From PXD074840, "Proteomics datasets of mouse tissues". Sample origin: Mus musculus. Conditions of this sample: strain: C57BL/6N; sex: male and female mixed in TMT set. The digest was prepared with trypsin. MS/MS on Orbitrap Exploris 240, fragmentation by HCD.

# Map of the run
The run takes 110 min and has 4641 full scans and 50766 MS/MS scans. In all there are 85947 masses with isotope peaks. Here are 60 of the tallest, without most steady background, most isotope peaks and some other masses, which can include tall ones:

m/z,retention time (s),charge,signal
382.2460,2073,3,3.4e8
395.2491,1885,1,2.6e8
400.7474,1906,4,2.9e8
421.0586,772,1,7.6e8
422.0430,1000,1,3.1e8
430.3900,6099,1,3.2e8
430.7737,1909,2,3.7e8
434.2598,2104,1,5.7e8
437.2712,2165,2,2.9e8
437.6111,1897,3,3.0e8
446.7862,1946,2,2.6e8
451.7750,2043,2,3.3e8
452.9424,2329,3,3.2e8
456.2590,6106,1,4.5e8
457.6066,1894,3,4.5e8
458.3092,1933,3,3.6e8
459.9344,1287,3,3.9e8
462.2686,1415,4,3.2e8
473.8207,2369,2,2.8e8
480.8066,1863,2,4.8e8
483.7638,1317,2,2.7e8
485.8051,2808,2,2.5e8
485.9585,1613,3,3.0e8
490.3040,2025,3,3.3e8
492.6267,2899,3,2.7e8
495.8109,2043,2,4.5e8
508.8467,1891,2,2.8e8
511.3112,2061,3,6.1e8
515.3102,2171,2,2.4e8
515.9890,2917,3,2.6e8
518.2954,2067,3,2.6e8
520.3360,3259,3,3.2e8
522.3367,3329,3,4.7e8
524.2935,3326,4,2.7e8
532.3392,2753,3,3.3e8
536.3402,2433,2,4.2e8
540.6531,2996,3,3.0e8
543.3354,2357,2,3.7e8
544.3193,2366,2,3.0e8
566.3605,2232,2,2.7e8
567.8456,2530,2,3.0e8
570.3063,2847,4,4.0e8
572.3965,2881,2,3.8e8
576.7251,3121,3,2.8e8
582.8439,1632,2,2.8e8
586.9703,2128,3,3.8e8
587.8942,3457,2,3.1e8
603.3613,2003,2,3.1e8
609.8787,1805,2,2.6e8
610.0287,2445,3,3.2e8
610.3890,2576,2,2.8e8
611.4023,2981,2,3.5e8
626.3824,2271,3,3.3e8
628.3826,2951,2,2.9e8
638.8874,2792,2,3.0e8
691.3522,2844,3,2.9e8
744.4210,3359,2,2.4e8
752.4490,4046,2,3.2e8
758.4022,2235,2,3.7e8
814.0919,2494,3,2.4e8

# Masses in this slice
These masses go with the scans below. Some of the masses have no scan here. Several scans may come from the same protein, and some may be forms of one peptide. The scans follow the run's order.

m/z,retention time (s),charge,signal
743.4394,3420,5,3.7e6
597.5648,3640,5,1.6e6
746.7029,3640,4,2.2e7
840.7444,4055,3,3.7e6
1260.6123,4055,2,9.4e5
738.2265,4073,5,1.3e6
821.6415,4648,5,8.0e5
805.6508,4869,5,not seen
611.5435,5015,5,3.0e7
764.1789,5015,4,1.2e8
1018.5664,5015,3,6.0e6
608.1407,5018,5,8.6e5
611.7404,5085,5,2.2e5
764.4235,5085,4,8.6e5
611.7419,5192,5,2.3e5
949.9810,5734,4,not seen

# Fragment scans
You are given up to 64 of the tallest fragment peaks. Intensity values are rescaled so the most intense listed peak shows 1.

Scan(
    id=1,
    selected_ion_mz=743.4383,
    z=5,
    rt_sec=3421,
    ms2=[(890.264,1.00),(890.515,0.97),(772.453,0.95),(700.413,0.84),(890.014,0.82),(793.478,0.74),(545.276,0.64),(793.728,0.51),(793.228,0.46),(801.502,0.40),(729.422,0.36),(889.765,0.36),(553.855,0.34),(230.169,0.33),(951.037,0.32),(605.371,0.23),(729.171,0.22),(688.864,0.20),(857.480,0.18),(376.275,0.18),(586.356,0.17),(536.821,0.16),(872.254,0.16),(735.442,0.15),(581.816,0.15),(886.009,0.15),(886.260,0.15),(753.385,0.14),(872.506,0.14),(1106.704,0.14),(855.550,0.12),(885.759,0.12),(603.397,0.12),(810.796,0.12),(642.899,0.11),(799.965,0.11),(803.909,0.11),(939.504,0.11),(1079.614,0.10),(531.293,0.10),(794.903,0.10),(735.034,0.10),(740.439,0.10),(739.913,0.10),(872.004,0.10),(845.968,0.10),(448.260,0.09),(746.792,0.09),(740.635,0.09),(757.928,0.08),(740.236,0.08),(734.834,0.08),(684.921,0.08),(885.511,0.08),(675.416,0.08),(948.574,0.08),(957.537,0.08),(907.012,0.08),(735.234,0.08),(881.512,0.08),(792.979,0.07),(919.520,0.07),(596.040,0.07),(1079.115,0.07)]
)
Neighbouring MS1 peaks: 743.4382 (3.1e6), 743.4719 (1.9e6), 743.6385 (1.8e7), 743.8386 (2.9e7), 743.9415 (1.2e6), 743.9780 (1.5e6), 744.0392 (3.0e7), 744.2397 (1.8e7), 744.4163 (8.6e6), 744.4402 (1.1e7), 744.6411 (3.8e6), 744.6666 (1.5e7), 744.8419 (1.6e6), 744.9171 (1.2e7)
Peaks accounted for: 230.169 (whole tag), 376.275 (y1), 536.821 (b6++), 545.276 (b3), 586.356 (b7++), 603.397 (y3), 642.899 (b8++), 772.453 (y16+++), 801.502 (y5), 845.968 (y12++), 951.037 (y14++)
Peptide call: [+229.1629]-AEN[+0.9840]GK[+229.1629]LVINGK[+229.1629]PITIFQERDPTNIK[+229.1629]
Estimated probability: 75%
From: Glyceraldehyde-3-phosphate dehydrogenase (Gapdh, P16858), if the peptide is right

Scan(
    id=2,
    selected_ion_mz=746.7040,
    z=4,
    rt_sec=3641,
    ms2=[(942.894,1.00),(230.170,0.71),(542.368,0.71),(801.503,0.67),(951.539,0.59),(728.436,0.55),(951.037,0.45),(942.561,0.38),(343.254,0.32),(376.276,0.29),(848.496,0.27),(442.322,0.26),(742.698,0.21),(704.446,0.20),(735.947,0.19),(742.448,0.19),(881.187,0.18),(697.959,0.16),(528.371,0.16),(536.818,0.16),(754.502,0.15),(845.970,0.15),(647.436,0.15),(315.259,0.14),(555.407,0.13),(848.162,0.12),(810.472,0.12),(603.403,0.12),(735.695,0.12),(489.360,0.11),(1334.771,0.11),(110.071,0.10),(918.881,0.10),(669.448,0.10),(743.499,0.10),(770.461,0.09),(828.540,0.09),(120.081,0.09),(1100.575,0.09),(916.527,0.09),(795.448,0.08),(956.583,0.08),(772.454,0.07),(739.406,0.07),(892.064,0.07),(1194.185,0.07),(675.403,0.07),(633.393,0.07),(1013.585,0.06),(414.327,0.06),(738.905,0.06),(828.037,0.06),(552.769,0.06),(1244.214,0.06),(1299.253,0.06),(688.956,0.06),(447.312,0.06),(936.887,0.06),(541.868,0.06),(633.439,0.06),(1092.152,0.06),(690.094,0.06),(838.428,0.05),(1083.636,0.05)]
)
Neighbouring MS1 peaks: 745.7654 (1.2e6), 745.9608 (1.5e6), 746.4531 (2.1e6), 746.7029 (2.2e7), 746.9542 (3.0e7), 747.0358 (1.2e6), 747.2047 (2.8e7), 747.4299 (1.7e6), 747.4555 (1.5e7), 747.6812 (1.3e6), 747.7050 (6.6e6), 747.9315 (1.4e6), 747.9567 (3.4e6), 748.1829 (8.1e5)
Peaks accounted for: 120.081 (imm F), 230.170 (whole tag), 315.259 (a1), 343.254 (b1), 376.276 (y1), 414.327 (a2), 442.322 (b2), 489.360 (y2), 536.818 (y7++), 542.368 (b6++), 555.407 (b3), 603.403 (y3), 647.436 (b8++), 669.448 (b4), 688.956 (b9-H2O++), 690.094 (b14+++), 697.959 (b9++), 704.446 (y4), 728.436 (b15+++), 738.905 (y10++), 739.406 (y10++ iso1), 742.448 (p-NH3++++), 742.698 (p-NH3++++ iso1), 754.502 (b10++), 772.454 (y16+++), 795.448 (y11++), 801.503 (y5), 810.472 (y17+++), 828.037 (b11++), 828.540 (b11++ iso1), 845.970 (y12++), 848.162 (y18+++), 848.496 (y18+++ iso1), 881.187 (y19+++), 892.064 (b12++), 916.527 (y6), 951.037 (y14++), 951.539 (y14++ iso1), 956.583 (b13++), 1083.636 (b15-NH3++), 1092.152 (b15++)
Peptide call: [+229.1629]-LVINGK[+229.1629]PITIFQERDPTNIK[+229.1629]
Estimated probability: 99%
From: Glyceraldehyde-3-phosphate dehydrogenase (Gapdh, P16858)

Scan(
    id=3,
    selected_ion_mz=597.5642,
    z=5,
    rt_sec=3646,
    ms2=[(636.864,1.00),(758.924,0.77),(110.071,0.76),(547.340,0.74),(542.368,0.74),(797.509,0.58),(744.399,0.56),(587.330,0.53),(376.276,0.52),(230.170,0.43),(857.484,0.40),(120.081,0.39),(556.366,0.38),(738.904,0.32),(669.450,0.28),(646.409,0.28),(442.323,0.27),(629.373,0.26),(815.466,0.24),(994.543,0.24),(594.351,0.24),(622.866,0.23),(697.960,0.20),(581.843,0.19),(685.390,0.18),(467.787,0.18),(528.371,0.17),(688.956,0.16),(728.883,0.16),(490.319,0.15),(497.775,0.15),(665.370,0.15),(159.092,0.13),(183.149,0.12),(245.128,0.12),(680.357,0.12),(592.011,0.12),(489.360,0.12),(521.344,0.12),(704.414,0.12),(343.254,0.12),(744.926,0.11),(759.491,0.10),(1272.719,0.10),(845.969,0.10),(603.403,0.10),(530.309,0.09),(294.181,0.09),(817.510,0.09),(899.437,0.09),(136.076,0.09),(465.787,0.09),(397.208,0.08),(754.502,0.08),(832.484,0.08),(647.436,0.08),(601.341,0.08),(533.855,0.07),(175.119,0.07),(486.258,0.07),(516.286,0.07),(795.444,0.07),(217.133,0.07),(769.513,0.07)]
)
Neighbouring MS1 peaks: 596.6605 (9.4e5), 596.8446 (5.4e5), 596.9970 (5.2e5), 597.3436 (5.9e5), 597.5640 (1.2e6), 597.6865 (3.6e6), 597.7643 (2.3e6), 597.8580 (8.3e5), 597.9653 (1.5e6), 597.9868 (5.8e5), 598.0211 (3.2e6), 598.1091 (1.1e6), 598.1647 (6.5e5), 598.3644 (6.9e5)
The same neutral mass as scan 2, in a different charge state and at about the same time. Recurring here: scan 2's b9++, b10++, y1, y2, y3, y10++, y11++ and y12++.
Peaks accounted for: 120.081 (imm F), 230.170 (whole tag), 343.254 (b1), 376.276 (y1), 442.323 (b2), 489.360 (y2), 533.855 (b6-NH3++), 542.368 (b6++), 601.341 (y8++), 603.403 (y3), 647.436 (b8++), 665.370 (y9++), 669.450 (b4), 688.956 (b9-H2O++), 697.960 (b9++), 738.904 (y10++), 754.502 (b10++), 795.444 (y11++), 832.484 (b18+++), 845.969 (y12++)
Peptide call: [+229.1629]-LVINGK[+229.1629]PITIFQERDPTNIK[+229.1629]
Estimated probability: 98%
From: Glyceraldehyde-3-phosphate dehydrogenase (Gapdh, P16858)

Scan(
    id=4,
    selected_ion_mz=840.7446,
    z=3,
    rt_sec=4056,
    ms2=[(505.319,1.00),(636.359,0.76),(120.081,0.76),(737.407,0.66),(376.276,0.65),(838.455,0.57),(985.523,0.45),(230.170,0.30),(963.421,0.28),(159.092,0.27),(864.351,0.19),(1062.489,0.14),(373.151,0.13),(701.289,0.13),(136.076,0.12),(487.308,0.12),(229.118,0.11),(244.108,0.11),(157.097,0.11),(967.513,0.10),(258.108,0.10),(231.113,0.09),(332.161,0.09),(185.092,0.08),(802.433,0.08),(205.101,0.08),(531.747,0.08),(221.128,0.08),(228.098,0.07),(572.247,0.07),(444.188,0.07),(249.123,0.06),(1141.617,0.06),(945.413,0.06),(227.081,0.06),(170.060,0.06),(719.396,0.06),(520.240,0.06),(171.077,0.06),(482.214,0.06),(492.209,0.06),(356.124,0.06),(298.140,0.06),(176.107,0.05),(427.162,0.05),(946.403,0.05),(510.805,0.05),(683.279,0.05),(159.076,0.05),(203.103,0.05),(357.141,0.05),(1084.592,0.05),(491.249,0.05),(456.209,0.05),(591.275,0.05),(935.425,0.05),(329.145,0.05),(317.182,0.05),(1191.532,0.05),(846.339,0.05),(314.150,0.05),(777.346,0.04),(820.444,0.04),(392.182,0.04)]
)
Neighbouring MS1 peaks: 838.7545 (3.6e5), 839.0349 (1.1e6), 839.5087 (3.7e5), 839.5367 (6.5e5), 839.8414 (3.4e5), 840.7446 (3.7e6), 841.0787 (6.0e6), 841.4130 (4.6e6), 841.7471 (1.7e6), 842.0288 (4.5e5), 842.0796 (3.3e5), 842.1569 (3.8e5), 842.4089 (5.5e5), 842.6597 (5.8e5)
Peaks accounted for: 120.081 (imm F), 136.076 (imm Y), 157.097 (internal GV), 159.076 (internal TG), 159.092 (imm W), 185.092 (internal TT-H2O), 203.103 (internal TT), 221.128 (internal FT-CO), 229.118 (internal VE), 230.170 (whole tag), 231.113 (internal FT-H2O), 244.108 (b2), 249.123 (internal FT), 258.108 (internal GEA), 329.145 (internal EAGA), 373.151 (b3), 376.276 (y1), 392.182 (internal EYV), 444.188 (b4), 487.308 (y2-H2O), 491.249 (internal EYVV), 505.319 (y2), 572.247 (b6), 636.359 (y3), 683.279 (b7-H2O), 701.289 (b7), 719.396 (y4-H2O), 737.407 (y4), 820.444 (y5-H2O), 838.455 (y5), 846.339 (b8-H2O), 864.351 (b8), 935.425 (a9), 945.413 (b9-H2O), 963.421 (b9), 967.513 (y6-H2O), 985.523 (y6), 1062.489 (b10), 1084.592 (y7), 1141.617 (y8), 1191.532 (b11)
Peptide call: WGEAGAEYVVESTGVFTTMEK[+229.1629]
Estimated probability: 99%
From: Glyceraldehyde-3-phosphate dehydrogenase (Gapdh, P16858)

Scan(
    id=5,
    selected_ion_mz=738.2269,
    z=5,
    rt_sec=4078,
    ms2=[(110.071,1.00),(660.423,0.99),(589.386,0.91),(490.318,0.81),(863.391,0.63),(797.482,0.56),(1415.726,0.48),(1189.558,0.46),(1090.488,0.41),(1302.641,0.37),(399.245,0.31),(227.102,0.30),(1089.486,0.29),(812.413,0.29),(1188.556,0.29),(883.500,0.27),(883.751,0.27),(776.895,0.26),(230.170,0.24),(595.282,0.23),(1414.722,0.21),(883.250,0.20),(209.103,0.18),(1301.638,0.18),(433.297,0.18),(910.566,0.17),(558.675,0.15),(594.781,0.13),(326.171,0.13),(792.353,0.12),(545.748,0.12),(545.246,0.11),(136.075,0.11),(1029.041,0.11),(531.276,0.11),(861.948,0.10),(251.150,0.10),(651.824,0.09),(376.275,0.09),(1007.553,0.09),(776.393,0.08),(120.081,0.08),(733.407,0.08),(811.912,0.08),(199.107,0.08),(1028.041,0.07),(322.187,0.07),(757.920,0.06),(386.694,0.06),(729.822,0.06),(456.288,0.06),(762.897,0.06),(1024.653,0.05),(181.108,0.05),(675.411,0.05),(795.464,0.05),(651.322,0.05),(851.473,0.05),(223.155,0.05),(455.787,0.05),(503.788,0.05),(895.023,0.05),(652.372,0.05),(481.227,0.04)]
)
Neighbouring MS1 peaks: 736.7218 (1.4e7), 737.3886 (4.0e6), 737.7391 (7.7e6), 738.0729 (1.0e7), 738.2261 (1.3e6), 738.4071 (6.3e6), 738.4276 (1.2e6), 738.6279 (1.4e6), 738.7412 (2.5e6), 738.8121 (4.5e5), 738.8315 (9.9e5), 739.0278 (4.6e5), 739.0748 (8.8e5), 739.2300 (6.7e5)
Peaks accounted for: 120.081 (imm F), 230.170 (whole tag), 376.275 (y1), 503.788 (b7++), 558.675 (y10+++), 652.372 (b10++), 757.920 (b12++), 795.464 (y17+++), 895.023 (y11++), 1007.553 (b17++)
Peptide call: [+229.1629]-LTGMAFRVPTPNVSVVDLTC[+57.0215]RLEK[+229.1629]PAK[+229.1629]
Estimated probability: 60%
From: Glyceraldehyde-3-phosphate dehydrogenase (Gapdh, P16858), if the peptide is right
Likely interfering peptide: [+229.1629]-WDTC[+57.0215]APEVILHAVGGK[+229.1629], 3+, precursor 737.74. Ions: 433.297 (y2), 490.318 (y3), 531.276 (b2), 589.386 (y4), 660.423 (y5), 792.353 (b4), 797.482 (y6), 863.391 (b5), 910.566 (y7), 1089.486 (b7), 1188.556 (b8), 1301.638 (b9), 1414.722 (b10)

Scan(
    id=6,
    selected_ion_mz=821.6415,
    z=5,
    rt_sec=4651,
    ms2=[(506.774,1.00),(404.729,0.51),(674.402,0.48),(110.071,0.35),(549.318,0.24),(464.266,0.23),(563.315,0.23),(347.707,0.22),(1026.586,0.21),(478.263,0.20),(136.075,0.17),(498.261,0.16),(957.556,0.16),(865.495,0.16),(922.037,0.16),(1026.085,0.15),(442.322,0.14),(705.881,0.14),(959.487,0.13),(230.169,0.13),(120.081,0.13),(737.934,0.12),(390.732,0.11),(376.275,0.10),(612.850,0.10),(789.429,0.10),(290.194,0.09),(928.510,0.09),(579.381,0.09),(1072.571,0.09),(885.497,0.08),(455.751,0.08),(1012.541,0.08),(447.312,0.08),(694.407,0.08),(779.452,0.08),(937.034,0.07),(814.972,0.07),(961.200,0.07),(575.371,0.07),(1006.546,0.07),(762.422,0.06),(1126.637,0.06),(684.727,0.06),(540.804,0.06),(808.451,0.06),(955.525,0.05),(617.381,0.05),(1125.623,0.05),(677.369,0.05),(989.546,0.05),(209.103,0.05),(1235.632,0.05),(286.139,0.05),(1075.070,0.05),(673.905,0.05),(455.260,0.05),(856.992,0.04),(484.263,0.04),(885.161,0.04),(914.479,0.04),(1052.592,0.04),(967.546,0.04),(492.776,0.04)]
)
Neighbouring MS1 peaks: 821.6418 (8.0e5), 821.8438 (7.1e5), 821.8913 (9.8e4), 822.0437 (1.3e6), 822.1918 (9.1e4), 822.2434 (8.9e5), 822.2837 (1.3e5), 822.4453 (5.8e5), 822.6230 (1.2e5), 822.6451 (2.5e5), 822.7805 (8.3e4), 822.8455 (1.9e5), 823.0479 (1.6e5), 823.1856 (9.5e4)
Peaks accounted for: 110.071 (imm H), 120.081 (imm F), 209.103 (internal HA), 230.169 (whole tag), 286.139 (internal VEG), 290.194 (b3++), 347.707 (b4++), 376.275 (y1), 404.729 (b5++), 442.322 (b2), 478.263 (b6++), 498.261 (b7-NH3++), 506.774 (b7++), 563.315 (b8++), 579.381 (b3), 612.850 (b9++), 617.381 (y4), 673.905 (y9++), 674.402 (y5), 677.369 (b10++), 694.407 (b4), 705.881 (b11++), 737.934 (y10++), 762.422 (b12++), 779.452 (y11-H3PO4++), 789.429 (y6), 808.451 (b5), 814.972 (y12-H3PO4++), 865.495 (y13-H3PO4++), 914.479 (y13++), 922.037 (y14-H3PO4++), 955.525 (b6), 957.556 (y15-H3PO4++), 989.546 (y8), 1006.546 (y15++), 1012.541 (b7), 1026.085 (y16-H3PO4++), 1026.586 (y16-H3PO4++ iso1), 1075.070 (y16++), 1125.623 (b8)
Peptide call: [+229.1629]-VIHDNFGIVEGLMTTVHAITAT[+79.9663]QK[+229.1629]TVDGPSGK[+229.1629]
Estimated probability: 90%
Next best: [+229.1629]-VIHDNFGIVEGLMTTVHAIT[+79.9663]ATQK[+229.1629]TVDGPSGK[+229.1629] (confidence 5%)
From: Glyceraldehyde-3-phosphate dehydrogenase (Gapdh, P16858)

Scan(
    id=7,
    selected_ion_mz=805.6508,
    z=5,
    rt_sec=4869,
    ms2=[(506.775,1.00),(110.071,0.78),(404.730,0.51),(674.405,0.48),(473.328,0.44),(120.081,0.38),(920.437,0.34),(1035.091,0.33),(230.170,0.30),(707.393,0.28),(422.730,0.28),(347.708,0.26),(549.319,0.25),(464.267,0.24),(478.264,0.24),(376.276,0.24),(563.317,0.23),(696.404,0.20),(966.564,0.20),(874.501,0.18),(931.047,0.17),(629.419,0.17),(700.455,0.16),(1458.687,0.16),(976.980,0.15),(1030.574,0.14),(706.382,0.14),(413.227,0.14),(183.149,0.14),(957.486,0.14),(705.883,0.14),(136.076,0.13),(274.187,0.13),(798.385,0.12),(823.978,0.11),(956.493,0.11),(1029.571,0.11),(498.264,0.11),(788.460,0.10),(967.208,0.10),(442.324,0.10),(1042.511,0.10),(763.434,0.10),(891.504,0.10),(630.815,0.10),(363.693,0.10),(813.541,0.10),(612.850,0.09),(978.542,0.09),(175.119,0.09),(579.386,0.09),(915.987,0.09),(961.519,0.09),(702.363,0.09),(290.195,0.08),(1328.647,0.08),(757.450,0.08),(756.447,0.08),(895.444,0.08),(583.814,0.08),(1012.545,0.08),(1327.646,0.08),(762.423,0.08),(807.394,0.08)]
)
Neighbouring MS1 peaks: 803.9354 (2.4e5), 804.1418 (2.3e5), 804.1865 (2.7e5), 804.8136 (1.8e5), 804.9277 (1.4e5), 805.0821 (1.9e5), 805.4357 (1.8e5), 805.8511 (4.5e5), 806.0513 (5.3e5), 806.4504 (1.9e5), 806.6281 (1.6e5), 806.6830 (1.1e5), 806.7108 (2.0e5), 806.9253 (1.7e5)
Against scan 6, the neutral mass is about 79.95 Da lighter. Shared peaks include scan 6's b7, b7++, b8++, b9++, b11++, b12++, y1 and y5. Moved by the same mass, divided by the ion's charge: scan 6's y13++ to 874.501, y15++ to 966.564, y16++ to 1035.091.
Peaks accounted for: 110.071 (imm H), 120.081 (imm F), 230.170 (whole tag), 290.195 (b3++), 347.708 (b4++), 376.276 (y1), 404.730 (b5++), 442.324 (b2), 478.264 (b6++), 498.264 (b7-NH3++), 506.775 (b7++), 563.317 (b8++), 579.386 (b3), 612.850 (b9++), 674.405 (y5), 705.883 (b11++), 706.382 (b11++ iso1), 762.423 (b12++), 788.460 (y11++), 823.978 (y12++), 874.501 (y13++), 931.047 (y14++), 966.564 (y15++), 967.208 (y24+++), 1012.545 (b7), 1035.091 (y16++)
Peptide call: [+229.1629]-VIHDNFGIVEGLMTTVHAITATQK[+229.1629]TVDGPSGK[+229.1629]
Estimated probability: 99%
From: Glyceraldehyde-3-phosphate dehydrogenase (Gapdh, P16858)

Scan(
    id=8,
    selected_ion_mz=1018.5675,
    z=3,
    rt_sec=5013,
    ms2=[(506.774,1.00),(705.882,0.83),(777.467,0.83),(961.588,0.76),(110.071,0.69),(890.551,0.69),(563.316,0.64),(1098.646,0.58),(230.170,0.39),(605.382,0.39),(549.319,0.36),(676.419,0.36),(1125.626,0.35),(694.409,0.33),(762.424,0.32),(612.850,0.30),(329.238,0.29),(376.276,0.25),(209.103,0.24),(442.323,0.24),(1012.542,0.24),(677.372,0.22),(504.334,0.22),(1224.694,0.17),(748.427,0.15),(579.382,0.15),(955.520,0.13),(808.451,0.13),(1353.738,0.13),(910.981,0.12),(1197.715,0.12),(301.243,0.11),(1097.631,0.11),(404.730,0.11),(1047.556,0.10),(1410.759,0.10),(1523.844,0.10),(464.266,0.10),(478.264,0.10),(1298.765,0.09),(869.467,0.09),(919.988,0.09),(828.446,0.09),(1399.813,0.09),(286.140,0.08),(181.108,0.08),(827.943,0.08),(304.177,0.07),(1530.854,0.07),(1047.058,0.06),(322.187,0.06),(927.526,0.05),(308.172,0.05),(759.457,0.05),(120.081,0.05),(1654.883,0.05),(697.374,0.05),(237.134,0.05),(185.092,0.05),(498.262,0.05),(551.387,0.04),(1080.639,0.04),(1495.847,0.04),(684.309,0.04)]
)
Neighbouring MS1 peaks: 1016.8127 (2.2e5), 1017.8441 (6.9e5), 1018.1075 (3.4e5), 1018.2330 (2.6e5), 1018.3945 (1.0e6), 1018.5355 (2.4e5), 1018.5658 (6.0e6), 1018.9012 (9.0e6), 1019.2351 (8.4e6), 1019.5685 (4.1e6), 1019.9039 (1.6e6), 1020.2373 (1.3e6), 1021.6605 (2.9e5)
Relative to scan 7, the neutral mass is about 970.54 Da lighter. Shared peaks include that scan's b6++, b7, b7++, b8++, b9++, b11++, b12++ and y1.
Peaks accounted for: 110.071 (imm H), 120.081 (imm F), 181.108 (internal HA-CO), 209.103 (internal HA), 230.170 (whole tag), 237.134 (internal VH), 286.140 (internal VEG), 301.243 (a1), 308.172 (internal VHA), 322.187 (internal HAI), 329.238 (b1), 376.276 (y1), 404.730 (b5++), 442.323 (b2), 478.264 (b6++), 498.262 (b7-NH3++), 504.334 (y2), 506.774 (b7++), 551.387 (a3), 563.316 (b8++), 579.382 (b3), 605.382 (y3), 612.850 (b9++), 676.419 (y4), 677.372 (b10++), 694.409 (b4), 697.374 (b11-NH3++), 705.882 (b11++), 759.457 (y5-H2O), 762.424 (b12++), 777.467 (y5), 808.451 (b5), 827.943 (b13++), 828.446 (b13++ iso1), 869.467 (b14-H2O++), 890.551 (y6), 919.988 (b15-H2O++), 927.526 (a6), 955.520 (b6), 961.588 (y7), 1012.542 (b7), 1047.058 (b17++), 1047.556 (b17++ iso1), 1080.639 (y8-H2O), 1097.631 (a8), 1098.646 (y8), 1125.626 (b8), 1197.715 (y9), 1224.694 (b9), 1298.765 (y10), 1353.738 (b10), 1399.813 (y11), 1410.759 (b11), 1495.847 (a12), 1523.844 (b12), 1530.854 (y12), 1654.883 (b13)
Peptide call: [+229.1629]-VIHDNFGIVEGLMTTVHAITATQK[+229.1629]
Estimated probability: 99%
From: Glyceraldehyde-3-phosphate dehydrogenase (Gapdh, P16858)

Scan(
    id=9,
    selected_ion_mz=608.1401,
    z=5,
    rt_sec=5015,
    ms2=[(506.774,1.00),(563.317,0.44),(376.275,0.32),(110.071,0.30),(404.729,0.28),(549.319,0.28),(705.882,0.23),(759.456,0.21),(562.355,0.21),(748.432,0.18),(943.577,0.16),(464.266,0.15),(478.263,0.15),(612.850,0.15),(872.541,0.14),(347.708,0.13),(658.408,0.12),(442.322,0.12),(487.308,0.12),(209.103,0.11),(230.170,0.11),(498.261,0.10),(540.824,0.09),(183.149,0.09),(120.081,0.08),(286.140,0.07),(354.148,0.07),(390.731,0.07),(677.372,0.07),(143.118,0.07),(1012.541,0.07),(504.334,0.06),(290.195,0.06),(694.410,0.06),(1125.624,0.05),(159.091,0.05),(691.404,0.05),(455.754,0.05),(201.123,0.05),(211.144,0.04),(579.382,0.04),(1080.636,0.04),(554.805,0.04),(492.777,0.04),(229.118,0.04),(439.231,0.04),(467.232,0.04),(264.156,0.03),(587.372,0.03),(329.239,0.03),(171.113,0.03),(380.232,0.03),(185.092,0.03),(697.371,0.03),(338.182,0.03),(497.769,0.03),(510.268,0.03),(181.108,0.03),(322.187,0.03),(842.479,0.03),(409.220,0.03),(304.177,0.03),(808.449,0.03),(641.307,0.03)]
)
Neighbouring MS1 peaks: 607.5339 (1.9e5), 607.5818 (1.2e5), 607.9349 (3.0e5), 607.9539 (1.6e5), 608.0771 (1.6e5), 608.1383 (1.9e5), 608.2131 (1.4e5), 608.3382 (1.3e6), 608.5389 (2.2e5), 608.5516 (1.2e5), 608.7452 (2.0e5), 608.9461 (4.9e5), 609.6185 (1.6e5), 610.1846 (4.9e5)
Peaks accounted for: nothing assigned
Peptide call: none found

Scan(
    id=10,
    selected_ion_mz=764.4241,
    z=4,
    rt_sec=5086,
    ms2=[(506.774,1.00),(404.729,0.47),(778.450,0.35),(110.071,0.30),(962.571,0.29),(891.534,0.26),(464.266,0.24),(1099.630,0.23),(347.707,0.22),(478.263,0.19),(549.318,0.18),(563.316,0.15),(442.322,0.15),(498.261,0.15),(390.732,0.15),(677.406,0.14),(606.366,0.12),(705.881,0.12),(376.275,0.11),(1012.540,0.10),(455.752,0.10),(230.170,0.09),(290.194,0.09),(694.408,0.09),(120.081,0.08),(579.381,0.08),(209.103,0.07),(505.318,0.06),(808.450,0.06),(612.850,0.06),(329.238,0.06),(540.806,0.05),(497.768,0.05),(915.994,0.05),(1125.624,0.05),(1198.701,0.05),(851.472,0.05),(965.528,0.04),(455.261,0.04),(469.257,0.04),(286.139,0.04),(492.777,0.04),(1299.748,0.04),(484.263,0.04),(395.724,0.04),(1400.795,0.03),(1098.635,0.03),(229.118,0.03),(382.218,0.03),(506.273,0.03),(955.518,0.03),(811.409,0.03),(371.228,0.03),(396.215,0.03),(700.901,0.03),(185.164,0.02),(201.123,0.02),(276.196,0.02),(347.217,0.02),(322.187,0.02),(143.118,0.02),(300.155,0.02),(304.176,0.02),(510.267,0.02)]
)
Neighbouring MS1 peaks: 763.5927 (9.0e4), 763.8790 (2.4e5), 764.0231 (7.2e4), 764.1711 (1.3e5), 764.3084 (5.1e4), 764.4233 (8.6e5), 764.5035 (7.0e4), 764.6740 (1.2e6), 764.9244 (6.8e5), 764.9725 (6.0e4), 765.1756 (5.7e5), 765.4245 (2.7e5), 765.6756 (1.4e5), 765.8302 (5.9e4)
Compared with scan 8, this peptide measures about 0.99 Da heavier. The peaks in common include that scan's b6++, b7, b7++, b8, b8++, b9++, b11++ and y1. Shifted by that mass: scan 8's y2 to 505.318, y3 to 606.366, y4 to 677.406, y5 to 778.450, y6 to 891.534.
Peaks accounted for: 110.071 (imm H), 120.081 (imm F), 201.123 (internal TV), 209.103 (internal HA), 229.118 (internal VE), 230.170 (whole tag), 286.139 (internal VEG), 290.194 (b3++), 300.155 (internal EGL), 322.187 (internal HAI), 329.238 (b1), 347.707 (b4++), 376.275 (y1), 395.724 (b5-H2O++), 396.215 (b5-NH3++), 404.729 (b5++), 442.322 (b2), 469.257 (b6-H2O++), 478.263 (b6++), 497.768 (b7-H2O++), 498.261 (b7-NH3++), 505.318 (y2), 506.774 (b7++), 563.316 (b8++), 579.381 (b3), 606.366 (y3), 612.850 (b9++), 677.406 (y4), 694.408 (b4), 700.901 (y11++), 705.881 (b11++), 778.450 (y5), 808.450 (b5), 851.472 (y14++), 891.534 (y6), 915.994 (y15++), 955.518 (b6), 962.571 (y7), 965.528 (y16++), 1012.540 (b7), 1099.630 (y8), 1125.624 (b8), 1198.701 (y9), 1299.748 (y10), 1400.795 (y11)
Peptide call: [+229.1629]-VIHDNFGIVEGLMTTVHAITATQ[+0.9840]K[+229.1629]
Estimated probability: 99%
From: Glyceraldehyde-3-phosphate dehydrogenase (Gapdh, P16858)

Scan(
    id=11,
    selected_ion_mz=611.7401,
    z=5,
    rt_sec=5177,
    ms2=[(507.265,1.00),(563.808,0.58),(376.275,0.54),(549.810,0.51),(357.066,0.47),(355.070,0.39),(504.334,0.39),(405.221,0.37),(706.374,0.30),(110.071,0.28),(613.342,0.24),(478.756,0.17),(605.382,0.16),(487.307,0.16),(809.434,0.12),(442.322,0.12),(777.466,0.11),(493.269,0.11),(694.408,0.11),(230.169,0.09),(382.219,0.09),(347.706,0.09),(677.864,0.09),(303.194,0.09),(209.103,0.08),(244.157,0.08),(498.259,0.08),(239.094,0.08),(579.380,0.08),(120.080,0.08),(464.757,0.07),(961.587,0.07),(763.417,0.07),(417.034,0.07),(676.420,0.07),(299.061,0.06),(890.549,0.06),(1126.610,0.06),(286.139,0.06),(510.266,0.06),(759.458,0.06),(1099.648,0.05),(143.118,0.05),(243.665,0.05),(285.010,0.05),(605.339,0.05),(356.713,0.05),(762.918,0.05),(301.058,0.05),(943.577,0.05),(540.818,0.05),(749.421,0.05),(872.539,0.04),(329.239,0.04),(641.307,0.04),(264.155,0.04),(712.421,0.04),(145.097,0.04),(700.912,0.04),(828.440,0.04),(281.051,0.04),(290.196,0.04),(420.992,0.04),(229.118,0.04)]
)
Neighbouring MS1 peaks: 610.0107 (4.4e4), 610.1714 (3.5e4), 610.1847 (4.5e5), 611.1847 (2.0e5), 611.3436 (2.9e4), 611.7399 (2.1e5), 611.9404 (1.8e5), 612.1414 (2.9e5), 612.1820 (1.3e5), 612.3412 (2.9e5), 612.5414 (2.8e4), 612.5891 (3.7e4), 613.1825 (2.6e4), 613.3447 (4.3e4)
The same neutral mass as scan 10, at another charge, but 2 min later. A modification may sit on another residue here, which would move the fragments between the two sites. Shared peaks include scan 10's b1, b2, b3, b3++, b4, b4++ and y1.
Peaks accounted for: 110.071 (imm H), 120.080 (imm F), 209.103 (internal HA), 229.118 (internal VE), 230.169 (whole tag), 244.157 (y2-NH3++), 286.139 (internal VEG), 290.196 (b3++), 303.194 (y3++), 329.239 (b1), 347.706 (b4++), 376.275 (y1), 405.221 (b5++), 442.322 (b2), 478.756 (b6++), 487.307 (y2-NH3), 498.259 (b7-H2O++), 504.334 (y2), 507.265 (b7++), 540.818 (y8-H2O++), 563.808 (b8++), 579.380 (b3), 605.382 (y3), 613.342 (b9++), 676.420 (y4), 677.864 (b10++), 694.408 (b4), 706.374 (b11++), 749.421 (y19+++), 759.458 (y5-H2O), 762.918 (b12++), 763.417 (b12++ iso1), 777.466 (y5), 809.434 (b5), 828.440 (b13++), 872.539 (y6-H2O), 890.549 (y6), 943.577 (y7-H2O), 961.587 (y7), 1126.610 (b8)
Peptide call: [+229.1629]-VIHDN[+0.9840]FGIVEGLMTTVHAITATQK[+229.1629]
Estimated probability: 99%
From: Glyceraldehyde-3-phosphate dehydrogenase (Gapdh, P16858)

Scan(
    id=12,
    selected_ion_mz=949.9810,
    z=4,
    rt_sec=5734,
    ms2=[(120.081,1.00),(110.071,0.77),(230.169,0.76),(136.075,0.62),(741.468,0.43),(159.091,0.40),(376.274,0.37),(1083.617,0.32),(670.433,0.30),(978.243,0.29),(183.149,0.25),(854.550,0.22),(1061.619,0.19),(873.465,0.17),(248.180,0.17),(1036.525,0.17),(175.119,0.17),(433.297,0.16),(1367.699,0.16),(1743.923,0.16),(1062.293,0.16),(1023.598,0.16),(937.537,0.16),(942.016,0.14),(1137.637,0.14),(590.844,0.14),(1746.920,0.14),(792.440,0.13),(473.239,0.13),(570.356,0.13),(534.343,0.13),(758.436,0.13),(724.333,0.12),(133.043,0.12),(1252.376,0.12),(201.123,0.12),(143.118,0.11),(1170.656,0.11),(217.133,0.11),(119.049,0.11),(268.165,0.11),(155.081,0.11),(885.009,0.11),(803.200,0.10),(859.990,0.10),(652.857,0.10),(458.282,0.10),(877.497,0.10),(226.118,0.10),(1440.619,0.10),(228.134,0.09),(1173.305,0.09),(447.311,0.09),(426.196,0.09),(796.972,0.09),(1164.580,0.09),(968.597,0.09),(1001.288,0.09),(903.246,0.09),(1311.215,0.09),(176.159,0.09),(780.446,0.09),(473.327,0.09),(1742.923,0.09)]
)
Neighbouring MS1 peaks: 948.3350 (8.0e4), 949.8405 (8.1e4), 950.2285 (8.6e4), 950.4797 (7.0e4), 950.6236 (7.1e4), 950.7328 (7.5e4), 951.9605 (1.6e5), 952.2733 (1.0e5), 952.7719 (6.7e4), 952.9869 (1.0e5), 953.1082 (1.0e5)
Peaks accounted for: 110.071 (imm H), 120.081 (imm F), 136.075 (imm Y), 228.134 (internal IN), 230.169 (whole tag), 376.274 (y1), 433.297 (y2), 458.282 (b2), 473.239 (internal DPFI), 570.356 (y3), 670.433 (b4), 741.468 (b5), 758.436 (y5), 854.550 (b6), 873.465 (y6), 968.597 (b7), 1036.525 (y7), 1083.617 (b8), 1164.580 (y8)
Peptide call: [+229.1629]-VEIVAINDPFIDLNYMVYM[+15.9949]FQYDSTHGK[+229.1629]
Estimated probability: 50%
Next best: [+229.1629]-VEIVAINDPFIDLNYM[+15.9949]VYMFQYDSTHGK[+229.1629] (confidence 40%)
From: Glyceraldehyde-3-phosphate dehydrogenase (Gapdh, P16858)

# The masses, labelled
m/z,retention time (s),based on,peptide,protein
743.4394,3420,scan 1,[+229.1629]-AEN[+0.9840]GK[+229.1629]LVINGK[+229.1629]PITIFQERDPTNIK[+229.1629] (uncertain),"Gapdh, if the peptide is right"
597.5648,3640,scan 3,[+229.1629]-LVINGK[+229.1629]PITIFQERDPTNIK[+229.1629],Gapdh
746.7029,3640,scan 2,[+229.1629]-LVINGK[+229.1629]PITIFQERDPTNIK[+229.1629],Gapdh
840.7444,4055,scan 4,WGEAGAEYVVESTGVFTTMEK[+229.1629],Gapdh
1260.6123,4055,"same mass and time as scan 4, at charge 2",WGEAGAEYVVESTGVFTTMEK[+229.1629],Gapdh
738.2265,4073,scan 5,[+229.1629]-LTGMAFRVPTPNVSVVDLTC[+57.0215]RLEK[+229.1629]PAK[+229.1629] (uncertain),"Gapdh, if the peptide is right"
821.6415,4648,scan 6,[+229.1629]-VIHDNFGIVEGLMTTVHAITAT[+79.9663]QK[+229.1629]TVDGPSGK[+229.1629] (site uncertain),Gapdh
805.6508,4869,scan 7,[+229.1629]-VIHDNFGIVEGLMTTVHAITATQK[+229.1629]TVDGPSGK[+229.1629],Gapdh
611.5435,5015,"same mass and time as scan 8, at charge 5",[+229.1629]-VIHDNFGIVEGLMTTVHAITATQK[+229.1629],Gapdh
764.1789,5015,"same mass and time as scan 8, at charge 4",[+229.1629]-VIHDNFGIVEGLMTTVHAITATQK[+229.1629],Gapdh
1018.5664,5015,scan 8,[+229.1629]-VIHDNFGIVEGLMTTVHAITATQK[+229.1629],Gapdh
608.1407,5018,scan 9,unknown,-
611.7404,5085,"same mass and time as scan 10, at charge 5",[+229.1629]-VIHDNFGIVEGLMTTVHAITATQ[+0.9840]K[+229.1629],Gapdh
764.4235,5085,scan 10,[+229.1629]-VIHDNFGIVEGLMTTVHAITATQ[+0.9840]K[+229.1629],Gapdh
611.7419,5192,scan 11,[+229.1629]-VIHDN[+0.9840]FGIVEGLMTTVHAITATQK[+229.1629],Gapdh
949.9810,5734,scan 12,[+229.1629]-VEIVAINDPFIDLNYMVYM[+15.9949]FQYDSTHGK[+229.1629] (site uncertain),Gapdh

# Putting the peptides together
- Scans 2, 3, 4, 6, 7, 8, 10, 11 and 12: 5 peptides of Glyceraldehyde-3-phosphate dehydrogenase (Gapdh, P16858). These scans cover residues 26-53, 65-105 and 161-192 of its 333 residues. Scans 1 and 5 may belong here too.